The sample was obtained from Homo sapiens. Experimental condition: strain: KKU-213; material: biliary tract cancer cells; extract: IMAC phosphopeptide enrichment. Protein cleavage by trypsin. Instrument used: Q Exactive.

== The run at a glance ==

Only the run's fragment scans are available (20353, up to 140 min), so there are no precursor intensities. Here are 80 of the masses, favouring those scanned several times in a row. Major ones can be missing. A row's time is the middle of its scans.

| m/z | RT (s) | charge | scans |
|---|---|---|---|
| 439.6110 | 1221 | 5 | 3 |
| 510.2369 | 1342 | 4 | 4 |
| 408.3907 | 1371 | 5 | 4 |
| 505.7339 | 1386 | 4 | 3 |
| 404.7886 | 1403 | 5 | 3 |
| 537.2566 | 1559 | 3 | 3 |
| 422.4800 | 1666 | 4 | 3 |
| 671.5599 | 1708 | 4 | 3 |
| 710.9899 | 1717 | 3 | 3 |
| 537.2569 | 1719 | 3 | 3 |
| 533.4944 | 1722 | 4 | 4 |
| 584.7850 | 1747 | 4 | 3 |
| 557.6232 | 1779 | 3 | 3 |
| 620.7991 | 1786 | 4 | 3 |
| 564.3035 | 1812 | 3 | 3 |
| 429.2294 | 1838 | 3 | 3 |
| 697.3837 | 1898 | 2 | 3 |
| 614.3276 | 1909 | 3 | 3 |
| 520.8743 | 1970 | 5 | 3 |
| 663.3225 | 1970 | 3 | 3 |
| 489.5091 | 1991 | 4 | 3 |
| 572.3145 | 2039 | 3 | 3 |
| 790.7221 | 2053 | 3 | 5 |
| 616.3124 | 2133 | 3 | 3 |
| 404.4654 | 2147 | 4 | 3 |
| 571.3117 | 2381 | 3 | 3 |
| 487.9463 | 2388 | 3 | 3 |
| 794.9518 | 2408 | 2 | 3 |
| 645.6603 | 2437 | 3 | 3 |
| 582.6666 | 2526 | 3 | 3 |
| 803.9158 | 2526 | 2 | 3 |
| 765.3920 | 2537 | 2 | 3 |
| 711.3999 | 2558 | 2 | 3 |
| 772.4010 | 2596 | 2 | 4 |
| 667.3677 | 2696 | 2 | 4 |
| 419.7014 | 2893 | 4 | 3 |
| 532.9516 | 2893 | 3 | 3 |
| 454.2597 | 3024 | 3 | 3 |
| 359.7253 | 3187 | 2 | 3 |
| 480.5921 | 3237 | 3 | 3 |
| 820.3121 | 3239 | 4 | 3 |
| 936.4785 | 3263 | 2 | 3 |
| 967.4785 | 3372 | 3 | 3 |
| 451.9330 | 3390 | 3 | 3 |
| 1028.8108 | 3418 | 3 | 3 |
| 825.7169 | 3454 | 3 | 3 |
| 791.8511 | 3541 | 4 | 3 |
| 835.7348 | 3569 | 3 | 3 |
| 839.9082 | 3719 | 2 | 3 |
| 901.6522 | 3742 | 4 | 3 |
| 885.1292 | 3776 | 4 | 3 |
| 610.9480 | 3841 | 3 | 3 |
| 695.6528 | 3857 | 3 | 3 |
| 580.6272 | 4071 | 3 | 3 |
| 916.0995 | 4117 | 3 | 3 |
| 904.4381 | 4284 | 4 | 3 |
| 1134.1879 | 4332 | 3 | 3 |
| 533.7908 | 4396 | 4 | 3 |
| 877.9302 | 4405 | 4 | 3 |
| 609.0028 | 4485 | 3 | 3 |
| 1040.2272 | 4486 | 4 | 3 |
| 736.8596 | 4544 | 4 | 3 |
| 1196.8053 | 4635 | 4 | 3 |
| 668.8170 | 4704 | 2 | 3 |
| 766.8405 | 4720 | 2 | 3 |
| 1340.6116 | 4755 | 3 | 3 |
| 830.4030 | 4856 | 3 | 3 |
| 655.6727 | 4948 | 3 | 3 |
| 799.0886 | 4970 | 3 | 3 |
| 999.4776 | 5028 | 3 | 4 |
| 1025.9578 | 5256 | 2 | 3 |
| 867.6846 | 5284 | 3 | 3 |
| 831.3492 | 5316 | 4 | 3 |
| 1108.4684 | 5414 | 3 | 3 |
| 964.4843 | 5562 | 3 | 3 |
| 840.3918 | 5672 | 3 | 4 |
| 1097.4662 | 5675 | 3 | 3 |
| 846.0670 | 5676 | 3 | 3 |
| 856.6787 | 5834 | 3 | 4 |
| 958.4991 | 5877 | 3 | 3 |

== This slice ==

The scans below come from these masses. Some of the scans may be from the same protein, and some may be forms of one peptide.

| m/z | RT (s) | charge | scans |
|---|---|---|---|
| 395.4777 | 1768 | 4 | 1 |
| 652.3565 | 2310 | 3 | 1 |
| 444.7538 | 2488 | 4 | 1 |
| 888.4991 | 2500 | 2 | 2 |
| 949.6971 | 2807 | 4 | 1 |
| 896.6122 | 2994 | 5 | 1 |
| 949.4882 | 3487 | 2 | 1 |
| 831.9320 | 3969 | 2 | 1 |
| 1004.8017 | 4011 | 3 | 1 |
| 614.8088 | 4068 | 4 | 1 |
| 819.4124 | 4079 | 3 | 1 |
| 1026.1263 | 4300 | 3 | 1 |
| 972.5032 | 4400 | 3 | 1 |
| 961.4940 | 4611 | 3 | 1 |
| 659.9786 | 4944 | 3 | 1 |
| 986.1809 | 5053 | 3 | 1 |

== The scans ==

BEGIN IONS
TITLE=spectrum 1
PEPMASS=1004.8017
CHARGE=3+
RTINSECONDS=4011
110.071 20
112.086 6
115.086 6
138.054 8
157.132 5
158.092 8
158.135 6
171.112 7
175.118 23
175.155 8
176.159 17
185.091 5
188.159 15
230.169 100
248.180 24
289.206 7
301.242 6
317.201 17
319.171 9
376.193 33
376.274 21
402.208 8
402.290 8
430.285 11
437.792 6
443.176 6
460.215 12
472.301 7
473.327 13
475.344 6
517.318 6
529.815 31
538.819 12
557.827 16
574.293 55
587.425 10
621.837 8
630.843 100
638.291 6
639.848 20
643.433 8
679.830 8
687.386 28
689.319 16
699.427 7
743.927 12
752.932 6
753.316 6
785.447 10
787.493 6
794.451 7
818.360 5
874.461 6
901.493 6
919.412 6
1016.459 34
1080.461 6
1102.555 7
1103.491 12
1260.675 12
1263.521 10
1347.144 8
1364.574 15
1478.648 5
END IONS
Proposed peptide: (tmt)-SLSK(tmt)S(ph)DSDLLTC(cam)SPTEDATM(ox)GSR
Chance of being right: 90%
Runners-up: (tmt)-SLSK(tmt)SDS(ph)DLLTC(cam)SPTEDATM(ox)GSR 5%
Same sequence; the site is what is uncertain.
Peak identities for the first candidate:
imm. R-NH3: 112.086
y(1)-NH3: 158.092
y(1): 175.118
tag ion: 230.169
a(1): 289.206
b(1): 317.201
y(3): 319.171
y(4)-CH4SO: 402.208
a(2): 402.290
b(2): 430.285
b(4)++: 437.792
internal-PTED: 443.176
b(5)-H3PO4++: 472.301
b(3): 517.318
b(6)-H3PO4++: 529.815
y(6)-CH4SO: 574.293
b(8)-H3PO4++: 630.843
y(6): 638.291
b(8)++: 679.830
b(9)-H3PO4++: 687.386
y(7)-CH4SO: 689.319
b(10)-H3PO4++: 743.927
y(7): 753.316
b(11)-H3PO4++: 794.451
y(8)-CH4SO: 818.360
b(12)-H3PO4++: 874.461
y(9)-CH4SO: 919.412
y(10)-CH4SO: 1016.459
y(10): 1080.461
y(11)-CH4SO: 1103.491
b(8)-H3PO4: 1260.675
y(12)-CH4SO: 1263.521
y(13)-CH4SO: 1364.574

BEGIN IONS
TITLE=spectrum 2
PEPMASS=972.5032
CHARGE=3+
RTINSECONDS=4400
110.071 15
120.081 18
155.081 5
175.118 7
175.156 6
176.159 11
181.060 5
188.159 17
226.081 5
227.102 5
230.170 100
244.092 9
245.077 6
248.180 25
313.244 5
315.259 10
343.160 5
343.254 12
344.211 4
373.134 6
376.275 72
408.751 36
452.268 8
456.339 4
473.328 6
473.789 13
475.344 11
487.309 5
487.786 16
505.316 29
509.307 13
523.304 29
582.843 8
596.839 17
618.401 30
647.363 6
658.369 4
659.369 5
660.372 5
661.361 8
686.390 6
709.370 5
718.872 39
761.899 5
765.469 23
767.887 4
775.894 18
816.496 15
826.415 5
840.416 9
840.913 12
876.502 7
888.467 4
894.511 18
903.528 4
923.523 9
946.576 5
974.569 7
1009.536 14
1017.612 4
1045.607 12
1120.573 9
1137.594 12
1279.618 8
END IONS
Proposed peptide: (tmt)-NK(tmt)DSAAFEDNEVQDEFLEK(tmt)
Chance of being right: 99%
Runners-up: n/a
Peak identities:
imm. F: 120.081
internal-NE-H2O: 226.081
tag ion: 230.170
internal-NE: 244.092
internal-ED: 245.077
internal-NEV: 343.160
b(1): 344.211
internal-QDE: 373.134
y(1): 376.275
b(3)++: 408.751
b(4)++: 452.268
y(2)-H2O: 487.309
b(5)++: 487.786
y(2): 505.316
b(6)++: 523.304
b(7)++: 596.839
y(3): 618.401
b(8)++: 661.361
b(9)++: 718.872
y(4): 765.469
b(10)++: 775.894
b(3): 816.496
b(11)++: 840.416
b(11)++ isotope: 840.913
y(5)-H2O: 876.502
y(5): 894.511
b(4): 903.528
a(5): 946.576
b(5): 974.569
y(6): 1009.536
a(6): 1017.612
b(6): 1045.607
y(7)-NH3: 1120.573
y(7): 1137.594

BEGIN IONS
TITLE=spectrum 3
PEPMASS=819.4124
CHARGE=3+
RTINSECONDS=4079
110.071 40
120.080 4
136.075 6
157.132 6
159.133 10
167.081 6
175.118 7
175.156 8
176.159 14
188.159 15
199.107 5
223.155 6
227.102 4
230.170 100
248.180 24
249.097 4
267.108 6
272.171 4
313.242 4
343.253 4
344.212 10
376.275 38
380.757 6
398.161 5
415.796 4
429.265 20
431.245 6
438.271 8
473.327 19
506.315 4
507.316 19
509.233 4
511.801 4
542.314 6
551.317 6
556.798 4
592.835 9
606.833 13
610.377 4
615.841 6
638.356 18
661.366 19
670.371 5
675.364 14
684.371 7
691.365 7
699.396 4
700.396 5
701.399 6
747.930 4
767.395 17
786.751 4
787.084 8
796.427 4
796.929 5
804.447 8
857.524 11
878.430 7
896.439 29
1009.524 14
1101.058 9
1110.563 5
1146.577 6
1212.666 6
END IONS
Proposed peptide: (tmt)-NSK(tmt)S(ph)PEEHLEEMMK(tmt)
Chance of being right: 98%
Runners-up: n/a
Peak identities:
imm. H: 110.071
internal-PE-CO: 199.107
internal-PE: 227.102
tag ion: 230.170
internal-EH-H2O: 249.097
internal-EH: 267.108
b(1): 344.212
y(1): 376.275
b(4)-H3PO4++: 429.265
b(2): 431.245
y(2): 507.316
internal-EEHL: 509.233
b(6)-H3PO4++: 542.314
b(7)-H3PO4++: 606.833
y(3): 638.356
b(8)-H3PO4++: 675.364
y(4): 767.395
precursor-H3PO4+++: 786.751
precursor-H3PO4+++ isotope: 787.084
b(10)-H3PO4++: 796.427
b(10)-H3PO4++ isotope: 796.929
b(4)-H3PO4: 857.524
y(5)-H2O: 878.430
y(5): 896.439
y(6): 1009.524
y(7): 1146.577
b(7)-H3PO4: 1212.666

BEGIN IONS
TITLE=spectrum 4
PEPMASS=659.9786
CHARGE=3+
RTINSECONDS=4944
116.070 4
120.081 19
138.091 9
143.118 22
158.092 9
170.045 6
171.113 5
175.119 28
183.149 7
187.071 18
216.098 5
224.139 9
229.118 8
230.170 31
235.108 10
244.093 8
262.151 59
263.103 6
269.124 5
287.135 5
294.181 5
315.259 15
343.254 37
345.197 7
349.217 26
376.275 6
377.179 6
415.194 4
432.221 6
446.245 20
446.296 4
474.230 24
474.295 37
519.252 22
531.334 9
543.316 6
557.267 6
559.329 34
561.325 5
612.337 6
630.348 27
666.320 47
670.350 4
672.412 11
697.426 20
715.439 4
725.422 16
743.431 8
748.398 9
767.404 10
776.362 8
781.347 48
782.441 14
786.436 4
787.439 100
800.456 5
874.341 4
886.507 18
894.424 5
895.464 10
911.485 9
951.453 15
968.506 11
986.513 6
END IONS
Proposed peptide: (tmt)-IMSS(ph)IGEGIDFSQER
Chance of being right: 95%
Runners-up: n/a
Peak identities:
imm. F: 120.081
y(1)-NH3: 158.092
y(1): 175.119
tag ion: 230.170
internal-GEG: 244.093
y(2)-NH3: 287.135
a(1): 315.259
b(1): 343.254
y(3)-NH3: 415.194
y(3): 432.221
a(2): 446.296
b(2): 474.295
y(4): 519.252
b(3)-H2O: 543.316
b(3): 561.325
b(4)-H3PO4: 630.348
y(5): 666.320
b(5)-H3PO4: 743.431
y(6): 781.347
b(6)-H3PO4: 800.456
y(7): 894.424
y(8): 951.453
b(8)-H3PO4: 986.513

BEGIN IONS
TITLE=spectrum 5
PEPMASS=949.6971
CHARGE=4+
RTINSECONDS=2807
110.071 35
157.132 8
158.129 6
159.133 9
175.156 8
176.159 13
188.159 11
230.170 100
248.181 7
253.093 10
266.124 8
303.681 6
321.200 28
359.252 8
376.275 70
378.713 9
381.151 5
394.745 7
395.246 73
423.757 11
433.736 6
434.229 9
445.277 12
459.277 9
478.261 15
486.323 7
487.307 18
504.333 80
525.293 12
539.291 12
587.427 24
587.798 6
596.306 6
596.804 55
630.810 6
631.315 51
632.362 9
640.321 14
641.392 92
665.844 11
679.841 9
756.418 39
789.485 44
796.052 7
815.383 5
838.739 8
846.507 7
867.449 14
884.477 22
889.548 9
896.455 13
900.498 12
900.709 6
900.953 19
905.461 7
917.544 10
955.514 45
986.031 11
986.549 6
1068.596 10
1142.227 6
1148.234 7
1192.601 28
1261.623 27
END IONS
Proposed peptide: (tmt)-K(tmt)SDGAC(cam)DS(ph)PSS(ph)DK(tmt)ENSSQIAQDHQK(tmt)
Chance of being right: 45%
Runners-up: (tmt)-K(tmt)SDGAC(cam)DS(ph)PS(ph)SDK(tmt)ENSSQIAQDHQK(tmt) 30%; (tmt)-K(tmt)SDGAC(cam)DS(ph)PSSDK(tmt)ENSS(ph)QIAQDHQK(tmt) 10%; (tmt)-K(tmt)SDGAC(cam)DS(ph)PSSDK(tmt)ENS(ph)SQIAQDHQK(tmt) 10%
Same sequence; the site is what is uncertain.
Peak identities for the first candidate:
imm. H: 110.071
tag ion: 230.170
internal-DH: 253.093
internal-HQ: 266.124
y(3)++: 321.200
y(1)-NH3: 359.252
y(1): 376.275
y(4)++: 378.713
internal-QDH: 381.151
b(3)++: 395.246
b(4)++: 423.757
y(5)-H2O++: 433.736
y(5)-NH3++: 434.229
b(5)++: 459.277
y(6)++: 478.261
y(2)-H2O: 486.323
y(2)-NH3: 487.307
y(2): 504.333
b(6)++: 539.291
b(1): 587.427
b(7)-H2O++: 587.798
b(7)++: 596.804
b(8)-H3PO4++: 631.315
y(3): 641.392
b(9)-H3PO4++: 679.841
y(4): 756.418
b(3): 789.485
b(4): 846.507
y(5)-NH3: 867.449
y(5): 884.477
a(5): 889.548
b(5): 917.544
y(6): 955.514
y(13)++: 986.031
y(7): 1068.596
b(7): 1192.601
b(8)-H3PO4: 1261.623

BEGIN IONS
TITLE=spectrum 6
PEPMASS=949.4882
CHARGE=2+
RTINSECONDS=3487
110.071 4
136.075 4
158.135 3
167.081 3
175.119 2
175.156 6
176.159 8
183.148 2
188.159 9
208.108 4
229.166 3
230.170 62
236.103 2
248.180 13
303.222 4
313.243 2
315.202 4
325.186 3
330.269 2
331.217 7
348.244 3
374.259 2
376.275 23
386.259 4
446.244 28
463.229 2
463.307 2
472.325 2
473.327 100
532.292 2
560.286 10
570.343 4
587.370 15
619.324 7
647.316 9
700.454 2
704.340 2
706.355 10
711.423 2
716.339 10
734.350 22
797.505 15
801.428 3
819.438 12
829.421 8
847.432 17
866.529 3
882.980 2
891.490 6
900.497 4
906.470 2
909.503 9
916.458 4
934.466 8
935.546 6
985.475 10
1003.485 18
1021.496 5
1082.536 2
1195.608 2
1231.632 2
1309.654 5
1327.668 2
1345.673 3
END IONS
Proposed peptide: (tmt)-TDNSSLSS(ph)PLNPK(tmt)
Chance of being right: 99%
Runners-up: n/a
Peak identities:
tag ion: 230.170
a(1): 303.222
internal-PLN: 325.186
b(1): 331.217
y(1): 376.275
b(2): 446.244
y(2): 473.327
a(3): 532.292
b(3): 560.286
y(3)-NH3: 570.343
y(3): 587.370
a(4): 619.324
b(4): 647.316
y(4): 700.454
a(5): 706.355
b(5)-H2O: 716.339
b(5): 734.350
y(5): 797.505
a(6): 819.438
b(6)-H2O: 829.421
b(6): 847.432
y(6)-H3PO4: 866.529
precursor-H3PO4++: 900.497
a(7): 906.470
b(7)-H2O: 916.458
b(7): 934.466
b(8)-H3PO4: 1003.485
b(11)-H3PO4: 1327.668

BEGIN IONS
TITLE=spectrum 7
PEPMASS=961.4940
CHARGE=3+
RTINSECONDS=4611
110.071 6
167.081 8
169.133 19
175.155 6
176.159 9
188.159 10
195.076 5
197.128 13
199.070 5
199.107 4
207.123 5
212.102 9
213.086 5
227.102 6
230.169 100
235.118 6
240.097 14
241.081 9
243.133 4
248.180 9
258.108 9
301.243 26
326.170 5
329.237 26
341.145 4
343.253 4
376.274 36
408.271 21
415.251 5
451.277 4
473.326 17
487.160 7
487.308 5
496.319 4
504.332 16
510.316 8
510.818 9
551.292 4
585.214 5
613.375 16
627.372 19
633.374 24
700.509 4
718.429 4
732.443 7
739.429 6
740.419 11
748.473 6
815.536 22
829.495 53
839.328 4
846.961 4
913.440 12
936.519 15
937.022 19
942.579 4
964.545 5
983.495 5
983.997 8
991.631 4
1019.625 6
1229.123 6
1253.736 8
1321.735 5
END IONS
Proposed peptide: (tmt)-VPNEEDPS(ph)LDRPFISEGTTLK(tmt)
Chance of being right: 85%
Runners-up: anything else 15%
Peak identities:
tag ion: 230.169
a(1): 301.243
b(1): 329.237
y(1): 376.274
y(11)++: 739.429
y(5): 748.473
b(6): 913.440
y(15)-H3PO4++: 936.519
y(15)-H3PO4++ isotope: 937.022
y(7): 964.545

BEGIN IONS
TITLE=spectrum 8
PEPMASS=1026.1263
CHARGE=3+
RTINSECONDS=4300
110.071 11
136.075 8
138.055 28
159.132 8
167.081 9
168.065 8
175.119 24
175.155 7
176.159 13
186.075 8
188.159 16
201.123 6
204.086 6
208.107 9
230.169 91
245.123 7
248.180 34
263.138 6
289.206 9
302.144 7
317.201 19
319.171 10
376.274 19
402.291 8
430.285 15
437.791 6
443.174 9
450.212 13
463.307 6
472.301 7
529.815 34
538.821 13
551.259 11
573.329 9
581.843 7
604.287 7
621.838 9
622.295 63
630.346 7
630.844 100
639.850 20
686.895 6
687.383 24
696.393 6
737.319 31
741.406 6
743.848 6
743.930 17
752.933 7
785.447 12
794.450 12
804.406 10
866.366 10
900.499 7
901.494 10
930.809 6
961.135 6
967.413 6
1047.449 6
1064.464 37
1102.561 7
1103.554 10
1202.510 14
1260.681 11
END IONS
Compared with scan 1, the neutral mass is about 63.97 Da heavier. Recurring here: scan 1's b(1), b(2), b(4)++, y(1) and y(3).
Proposed peptide: (tmt)-SLSK(tmt)S(ph)DSDLLTC(cam)S(ph)PTEDATMGSR
Chance of being right: 80%
Runners-up: (tmt)-SLSK(tmt)SDS(ph)DLLTC(cam)S(ph)PTEDATMGSR 10%; (tmt)-SLS(ph)K(tmt)SDSDLLTC(cam)S(ph)PTEDATMGSR 5%
Same sequence; the site is what is uncertain.
Peak identities for the first candidate:
y(1): 175.119
internal-LS: 201.123
tag ion: 230.169
y(2)-NH3: 245.123
a(1): 289.206
y(3)-NH3: 302.144
b(1): 317.201
y(3): 319.171
a(2): 402.291
b(2): 430.285
b(4)++: 437.791
internal-PTED: 443.174
y(4): 450.212
b(5)-H3PO4++: 472.301
b(6)-H3PO4++: 529.815
y(5): 551.259
b(7)-H3PO4++: 573.329
y(6)-H2O: 604.287
y(6): 622.295
b(8)-H3PO4++: 630.844
b(9)-H3PO4++: 687.383
y(7): 737.319
b(10)-H3PO4++: 743.930
b(11)-H3PO4++: 794.450
y(8): 866.366
y(9): 967.413
y(10): 1064.464
b(8)-H3PO4: 1260.681

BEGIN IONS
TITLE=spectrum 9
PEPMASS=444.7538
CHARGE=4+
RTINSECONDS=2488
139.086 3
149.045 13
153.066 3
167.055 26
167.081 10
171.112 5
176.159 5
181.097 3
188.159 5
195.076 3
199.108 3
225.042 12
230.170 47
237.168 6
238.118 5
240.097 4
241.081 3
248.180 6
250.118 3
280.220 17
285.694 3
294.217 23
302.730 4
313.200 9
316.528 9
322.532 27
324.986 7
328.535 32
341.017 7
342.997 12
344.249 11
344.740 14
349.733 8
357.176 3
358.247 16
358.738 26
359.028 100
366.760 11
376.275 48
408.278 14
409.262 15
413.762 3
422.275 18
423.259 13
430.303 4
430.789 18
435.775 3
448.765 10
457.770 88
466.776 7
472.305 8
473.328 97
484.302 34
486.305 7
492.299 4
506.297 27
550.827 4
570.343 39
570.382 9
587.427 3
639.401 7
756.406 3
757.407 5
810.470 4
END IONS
Proposed peptide: (tmt)-K(tmt)EES(ph)PPPPK(tmt)
Chance of being right: 99%
Runners-up: n/a
Peak identities:
tag ion: 230.170
y(2)++: 237.168
y(3)++: 285.694
b(1)++: 294.217
b(2)-H2O++: 349.733
b(2)++: 358.738
y(1): 376.275
b(3)++: 423.259
b(4)-H3PO4++: 457.770
y(2): 473.328
b(5)-H3PO4++: 506.297
y(3): 570.382
b(1): 587.427

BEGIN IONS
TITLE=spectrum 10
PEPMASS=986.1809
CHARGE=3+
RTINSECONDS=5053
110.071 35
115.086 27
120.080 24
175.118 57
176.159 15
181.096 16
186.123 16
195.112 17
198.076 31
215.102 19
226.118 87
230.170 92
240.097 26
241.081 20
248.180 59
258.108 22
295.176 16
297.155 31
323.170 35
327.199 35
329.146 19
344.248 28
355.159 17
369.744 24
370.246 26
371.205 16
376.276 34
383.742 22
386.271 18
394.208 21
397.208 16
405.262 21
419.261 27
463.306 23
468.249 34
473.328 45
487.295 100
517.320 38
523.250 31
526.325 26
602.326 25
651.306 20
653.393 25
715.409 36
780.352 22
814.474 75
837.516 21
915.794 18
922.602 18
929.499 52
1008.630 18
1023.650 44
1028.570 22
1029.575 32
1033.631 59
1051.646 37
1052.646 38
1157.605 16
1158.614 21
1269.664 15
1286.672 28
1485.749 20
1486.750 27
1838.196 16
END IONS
Proposed peptide: (tmt)-RTPS(ph)LALTPPQAEQEVDVLDVNVR
Chance of being right: 60%
Runners-up: (tmt)-RT(ph)PSLALTPPQAEQEVDVLDVNVR 35%
Same sequence; the site is what is uncertain.
Peak identities for the first candidate:
y(1): 175.118
tag ion: 230.170
internal-PQA: 297.155
internal-PPQ: 323.170
b(4)-H3PO4++: 327.199
internal-QAE: 329.146
y(3)-NH3: 371.205
b(5)-H3PO4++: 383.742
b(1): 386.271
internal-PPQA: 394.208
b(6)-H3PO4++: 419.261
b(6)++: 468.249
y(4): 487.295
internal-PPQAE: 523.250
b(8)-H3PO4++: 526.325
y(5): 602.326
internal-PPQAEQ: 651.306
b(4)-H3PO4: 653.393
y(6): 715.409
y(7): 814.474
b(6)-H3PO4: 837.516
y(8): 929.499
y(9): 1028.570
b(8)-H3PO4: 1051.646
b(8)-H3PO4 isotope: 1052.646
y(10): 1157.605
y(10) isotope: 1158.614
y(13): 1485.749
y(13) isotope: 1486.750

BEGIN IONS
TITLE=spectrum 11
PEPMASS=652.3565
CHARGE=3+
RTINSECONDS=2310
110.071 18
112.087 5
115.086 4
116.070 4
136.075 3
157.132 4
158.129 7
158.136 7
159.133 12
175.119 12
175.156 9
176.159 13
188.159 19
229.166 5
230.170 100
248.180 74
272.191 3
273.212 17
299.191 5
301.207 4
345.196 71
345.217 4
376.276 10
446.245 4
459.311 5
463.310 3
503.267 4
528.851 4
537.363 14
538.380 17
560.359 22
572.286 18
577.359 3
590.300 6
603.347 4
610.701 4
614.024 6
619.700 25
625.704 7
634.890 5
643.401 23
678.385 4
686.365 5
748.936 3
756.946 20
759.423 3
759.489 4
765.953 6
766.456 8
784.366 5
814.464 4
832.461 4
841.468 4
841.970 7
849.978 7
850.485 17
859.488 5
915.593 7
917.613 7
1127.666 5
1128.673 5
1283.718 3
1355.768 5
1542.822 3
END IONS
Proposed peptide: (tmt)-N(deam)T(ph)GSPDRK(tmt)PSK(tmt)
Chance of being right: 90%
Runners-up: n/a
Peak identities:
imm. R-NH3: 112.087
tag ion: 230.170
b(1): 345.196
y(1): 376.276
y(4)++: 459.311
y(2): 463.310
y(5)-NH3++: 528.851
y(5)++: 537.363
y(3): 560.359
b(4)-H3PO4: 572.286
precursor-H3PO4+++: 619.700
y(7)-NH3++: 634.890
y(7)++: 643.401
y(10)-H3PO4++: 756.946
b(6)-H3PO4: 784.366
y(4): 917.613

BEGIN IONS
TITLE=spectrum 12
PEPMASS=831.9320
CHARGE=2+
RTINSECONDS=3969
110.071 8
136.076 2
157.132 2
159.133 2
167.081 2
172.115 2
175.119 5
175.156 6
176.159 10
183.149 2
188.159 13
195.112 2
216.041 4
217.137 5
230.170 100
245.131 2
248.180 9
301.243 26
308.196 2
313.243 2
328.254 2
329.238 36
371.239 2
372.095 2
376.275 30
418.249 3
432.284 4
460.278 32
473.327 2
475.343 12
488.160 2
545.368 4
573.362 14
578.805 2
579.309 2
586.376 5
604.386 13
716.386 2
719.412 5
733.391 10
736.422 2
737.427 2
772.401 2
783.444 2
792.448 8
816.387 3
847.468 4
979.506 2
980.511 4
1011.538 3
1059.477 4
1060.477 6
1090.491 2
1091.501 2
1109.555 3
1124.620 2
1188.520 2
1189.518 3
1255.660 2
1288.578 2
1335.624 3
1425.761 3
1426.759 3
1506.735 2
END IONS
Proposed peptide: (tmt)-VMIY(ph)QDEVK(tmt)
Chance of being right: 99%
Runners-up: n/a
Peak identities:
imm. Y: 136.076
imm. Y(ph): 216.041
internal-MI-CO: 217.137
tag ion: 230.170
internal-MI: 245.131
a(1): 301.243
b(1): 329.238
internal-Y(ph)Q: 372.095
y(1): 376.275
a(2): 432.284
b(2): 460.278
y(2): 475.343
internal-MIY(ph): 488.160
a(3): 545.368
b(3): 573.362
y(3)-H2O: 586.376
y(3): 604.386
y(4): 719.412
b(4): 816.387
y(5): 847.468
b(6): 1059.477
y(6): 1090.491
y(6) isotope: 1091.501
b(7): 1188.520
b(7) isotope: 1189.518

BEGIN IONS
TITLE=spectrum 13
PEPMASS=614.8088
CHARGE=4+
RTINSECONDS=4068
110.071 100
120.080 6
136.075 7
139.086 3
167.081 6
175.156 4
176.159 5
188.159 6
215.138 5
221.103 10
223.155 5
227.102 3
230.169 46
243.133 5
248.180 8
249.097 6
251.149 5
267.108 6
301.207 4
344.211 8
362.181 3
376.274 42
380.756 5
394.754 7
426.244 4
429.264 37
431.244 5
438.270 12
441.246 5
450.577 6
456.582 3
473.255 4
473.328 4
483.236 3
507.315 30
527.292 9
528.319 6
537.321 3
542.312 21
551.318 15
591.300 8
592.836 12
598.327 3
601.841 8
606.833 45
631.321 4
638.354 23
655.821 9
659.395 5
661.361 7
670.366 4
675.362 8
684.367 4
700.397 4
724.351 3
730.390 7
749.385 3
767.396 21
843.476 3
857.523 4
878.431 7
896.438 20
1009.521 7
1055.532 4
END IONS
The same neutral mass as scan 3, in a different charge state and at about the same time. Shared peaks include scan 3's b(1), b(2), y(1), y(2), y(3), y(4), y(5) and y(6).
Proposed peptide: (tmt)-NSK(tmt)S(ph)PEEHLEEMMK(tmt)
Chance of being right: 99%
Runners-up: n/a
Peak identities:
imm. H: 110.071
internal-LE-CO: 215.138
internal-HL-CO: 223.155
internal-PE: 227.102
tag ion: 230.169
internal-LE: 243.133
internal-EH-H2O: 249.097
internal-HL: 251.149
internal-EH: 267.108
b(1): 344.211
y(1): 376.274
b(3)++: 394.754
b(4)-H3PO4++: 429.264
b(2): 431.244
b(8)+++: 483.236
y(2): 507.315
b(6)-H3PO4++: 542.312
b(6)++: 591.300
b(7)-H3PO4++: 606.833
y(3): 638.354
b(7)++: 655.821
b(8)-H3PO4++: 675.362
b(8)++: 724.351
y(4)-H2O: 749.385
y(4): 767.396
b(4)-H3PO4: 857.523
y(5)-H2O: 878.431
y(5): 896.438
y(6): 1009.521

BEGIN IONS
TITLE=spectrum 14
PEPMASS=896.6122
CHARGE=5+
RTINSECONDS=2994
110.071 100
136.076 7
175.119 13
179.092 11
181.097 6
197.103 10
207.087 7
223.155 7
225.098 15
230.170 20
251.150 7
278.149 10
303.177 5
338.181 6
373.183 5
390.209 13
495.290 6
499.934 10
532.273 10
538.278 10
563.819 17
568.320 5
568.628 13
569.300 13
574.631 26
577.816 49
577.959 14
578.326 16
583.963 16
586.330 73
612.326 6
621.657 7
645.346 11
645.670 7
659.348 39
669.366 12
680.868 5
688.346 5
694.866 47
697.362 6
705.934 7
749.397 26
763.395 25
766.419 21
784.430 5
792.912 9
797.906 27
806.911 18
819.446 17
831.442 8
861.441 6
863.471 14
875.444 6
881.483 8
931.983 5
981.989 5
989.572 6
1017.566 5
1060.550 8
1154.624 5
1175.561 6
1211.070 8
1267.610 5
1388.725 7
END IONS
Proposed peptide: (tmt)-NRPGLSYHYAHSHLAEEEGEDK(tmt)EDS(ph)QPPT(ph)PVSQR
Chance of being right: 98%
Runners-up: n/a
Peak identities:
imm. H: 110.071
imm. Y: 136.076
y(1): 175.119
internal-HS-CO: 197.103
internal-HS-H2O: 207.087
internal-HL-CO: 223.155
internal-HS: 225.098
tag ion: 230.170
internal-HL: 251.150
y(2): 303.177
internal-SHL: 338.181
y(3)-NH3: 373.183
y(3): 390.209
b(12)+++: 538.278
y(5)-H2O: 568.320
y(5)-NH3: 569.300
b(8)++: 577.816
b(13)+++: 583.963
y(5): 586.330
b(14)+++: 621.657
b(9)++: 659.348
y(6)-H3PO4: 669.366
b(16)+++: 688.346
b(10)++: 694.866
b(11)++: 763.395
y(7)-H3PO4: 766.419
b(12)-H2O++: 797.906
b(12)++: 806.911
y(8)-H3PO4: 863.471
b(13)++: 875.444
b(14)++: 931.983
a(7): 989.572
b(7): 1017.566
b(8): 1154.624
b(10): 1388.725

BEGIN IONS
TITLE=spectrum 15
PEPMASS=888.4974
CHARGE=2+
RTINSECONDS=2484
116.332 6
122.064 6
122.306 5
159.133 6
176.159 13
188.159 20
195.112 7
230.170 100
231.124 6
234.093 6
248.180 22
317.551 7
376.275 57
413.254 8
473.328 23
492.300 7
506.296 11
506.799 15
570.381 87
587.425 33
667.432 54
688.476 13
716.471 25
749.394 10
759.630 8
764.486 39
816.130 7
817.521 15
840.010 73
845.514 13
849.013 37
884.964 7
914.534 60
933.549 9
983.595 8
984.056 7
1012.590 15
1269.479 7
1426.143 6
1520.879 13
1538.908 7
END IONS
Same neutral mass as scan 9, in a different charge state and at about the same time. Shared peaks include that scan's b(1), y(1), y(2) and y(3).
Proposed peptide: (tmt)-K(tmt)EES(ph)PPPPK(tmt)
Chance of being right: 99%
Runners-up: n/a
Peak identities:
internal-PP: 195.112
tag ion: 230.170
y(1): 376.275
y(2): 473.328
b(5)-H3PO4++: 506.296
y(3): 570.381
b(1): 587.425
y(4): 667.432
a(2): 688.476
b(2): 716.471
y(5): 764.486
a(3): 817.521
b(3): 845.514
b(4)-H3PO4: 914.534

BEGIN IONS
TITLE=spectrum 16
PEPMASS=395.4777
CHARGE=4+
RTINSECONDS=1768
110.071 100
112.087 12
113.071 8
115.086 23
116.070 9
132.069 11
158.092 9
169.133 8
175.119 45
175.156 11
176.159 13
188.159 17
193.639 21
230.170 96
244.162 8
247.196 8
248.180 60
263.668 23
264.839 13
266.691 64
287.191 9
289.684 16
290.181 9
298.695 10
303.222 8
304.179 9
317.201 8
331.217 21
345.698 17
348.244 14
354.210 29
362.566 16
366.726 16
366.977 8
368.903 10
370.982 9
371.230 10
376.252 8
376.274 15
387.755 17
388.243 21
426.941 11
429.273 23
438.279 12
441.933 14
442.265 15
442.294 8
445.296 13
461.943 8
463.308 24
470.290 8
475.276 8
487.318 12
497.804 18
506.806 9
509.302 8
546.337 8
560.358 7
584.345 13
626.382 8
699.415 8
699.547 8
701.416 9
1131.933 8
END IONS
Proposed peptide: (tmt)-TRHT(ph)LEK(tmt)R
Chance of being right: 99%
Runners-up: n/a
Peak identities:
imm. H: 110.071
imm. R-NH3: 112.087
y(1)-NH3: 158.092
y(1): 175.119
tag ion: 230.170
b(2)++: 244.162
y(2)++: 266.691
a(1): 303.222
b(3)-NH3++: 304.179
b(1): 331.217
b(4)-H3PO4++: 354.210
precursor-H3PO4++++: 370.982
precursor-H3PO4++++ isotope: 371.230
y(4)++: 387.755
y(5)-H3PO4++: 429.273
b(2)-NH3: 470.290
b(6)-H3PO4++: 475.276
b(2): 487.318
y(6)-H3PO4++: 497.804

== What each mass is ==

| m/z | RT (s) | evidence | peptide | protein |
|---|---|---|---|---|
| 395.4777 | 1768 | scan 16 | (tmt)-TRHT(ph)LEK(tmt)R | CAVIN1 |
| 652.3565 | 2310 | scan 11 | (tmt)-N(deam)T(ph)GSPDRK(tmt)PSK(tmt) | BAZ1B |
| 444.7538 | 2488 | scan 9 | (tmt)-K(tmt)EES(ph)PPPPK(tmt) | RBM6 |
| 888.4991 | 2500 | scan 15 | (tmt)-K(tmt)EES(ph)PPPPK(tmt) | RBM6 |
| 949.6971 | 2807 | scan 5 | (tmt)-K(tmt)SDGAC(cam)DS(ph)PSS(ph)DK(tmt)ENSSQIAQDHQK(tmt) (site uncertain) | BAZ1B |
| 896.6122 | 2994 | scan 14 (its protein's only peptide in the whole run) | (tmt)-NRPGLSYHYAHSHLAEEEGEDK(tmt)EDS(ph)QPPT(ph)PVSQR | DPF2 (rests on one peptide) |
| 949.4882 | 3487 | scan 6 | (tmt)-TDNSSLSS(ph)PLNPK(tmt) | BAZ1B |
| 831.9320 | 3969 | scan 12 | (tmt)-VMIY(ph)QDEVK(tmt) | CAVIN1 |
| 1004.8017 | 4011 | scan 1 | (tmt)-SLSK(tmt)S(ph)DSDLLTC(cam)SPTEDATM(ox)GSR (site uncertain) | ANKS1A |
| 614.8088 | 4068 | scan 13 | (tmt)-NSK(tmt)S(ph)PEEHLEEMMK(tmt) | BAZ1B |
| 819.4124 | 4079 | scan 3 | (tmt)-NSK(tmt)S(ph)PEEHLEEMMK(tmt) | BAZ1B |
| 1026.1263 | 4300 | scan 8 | (tmt)-SLSK(tmt)S(ph)DSDLLTC(cam)S(ph)PTEDATMGSR (site uncertain) | ANKS1A |
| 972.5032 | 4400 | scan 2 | (tmt)-NK(tmt)DSAAFEDNEVQDEFLEK(tmt) | BAZ1B |
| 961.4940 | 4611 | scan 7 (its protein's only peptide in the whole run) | (tmt)-VPNEEDPS(ph)LDRPFISEGTTLK(tmt) | TGFBR1 (rests on one peptide) |
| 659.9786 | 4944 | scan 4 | (tmt)-IMSS(ph)IGEGIDFSQER | ANKS1A |
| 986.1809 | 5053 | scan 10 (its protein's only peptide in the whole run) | (tmt)-RTPS(ph)LALTPPQAEQEVDVLDVNVR (site uncertain) | NOTCH2 (rests on one peptide) |

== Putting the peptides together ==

- Scans 1, 4 and 8: 2 peptides of Ankyrin repeat and SAM domain-containing protein 1A (ANKS1A, Q92625). These scans cover residues 622-644 and 674-688 of its 1134 residues.
- Scans 2, 3, 5, 6, 11 and 13: 5 peptides of Tyrosine-protein kinase BAZ1B (BAZ1B, Q9UIG0). These scans cover residues 151-175, 309-319, 323-335, 358-371 and 713-731 of its 1483 residues.
- Scans 12 and 16: 2 peptides of Caveolae-associated protein 1 (CAVIN1, Q6NZI2). These scans cover residues 153-161 and 266-273 of its 390 residues.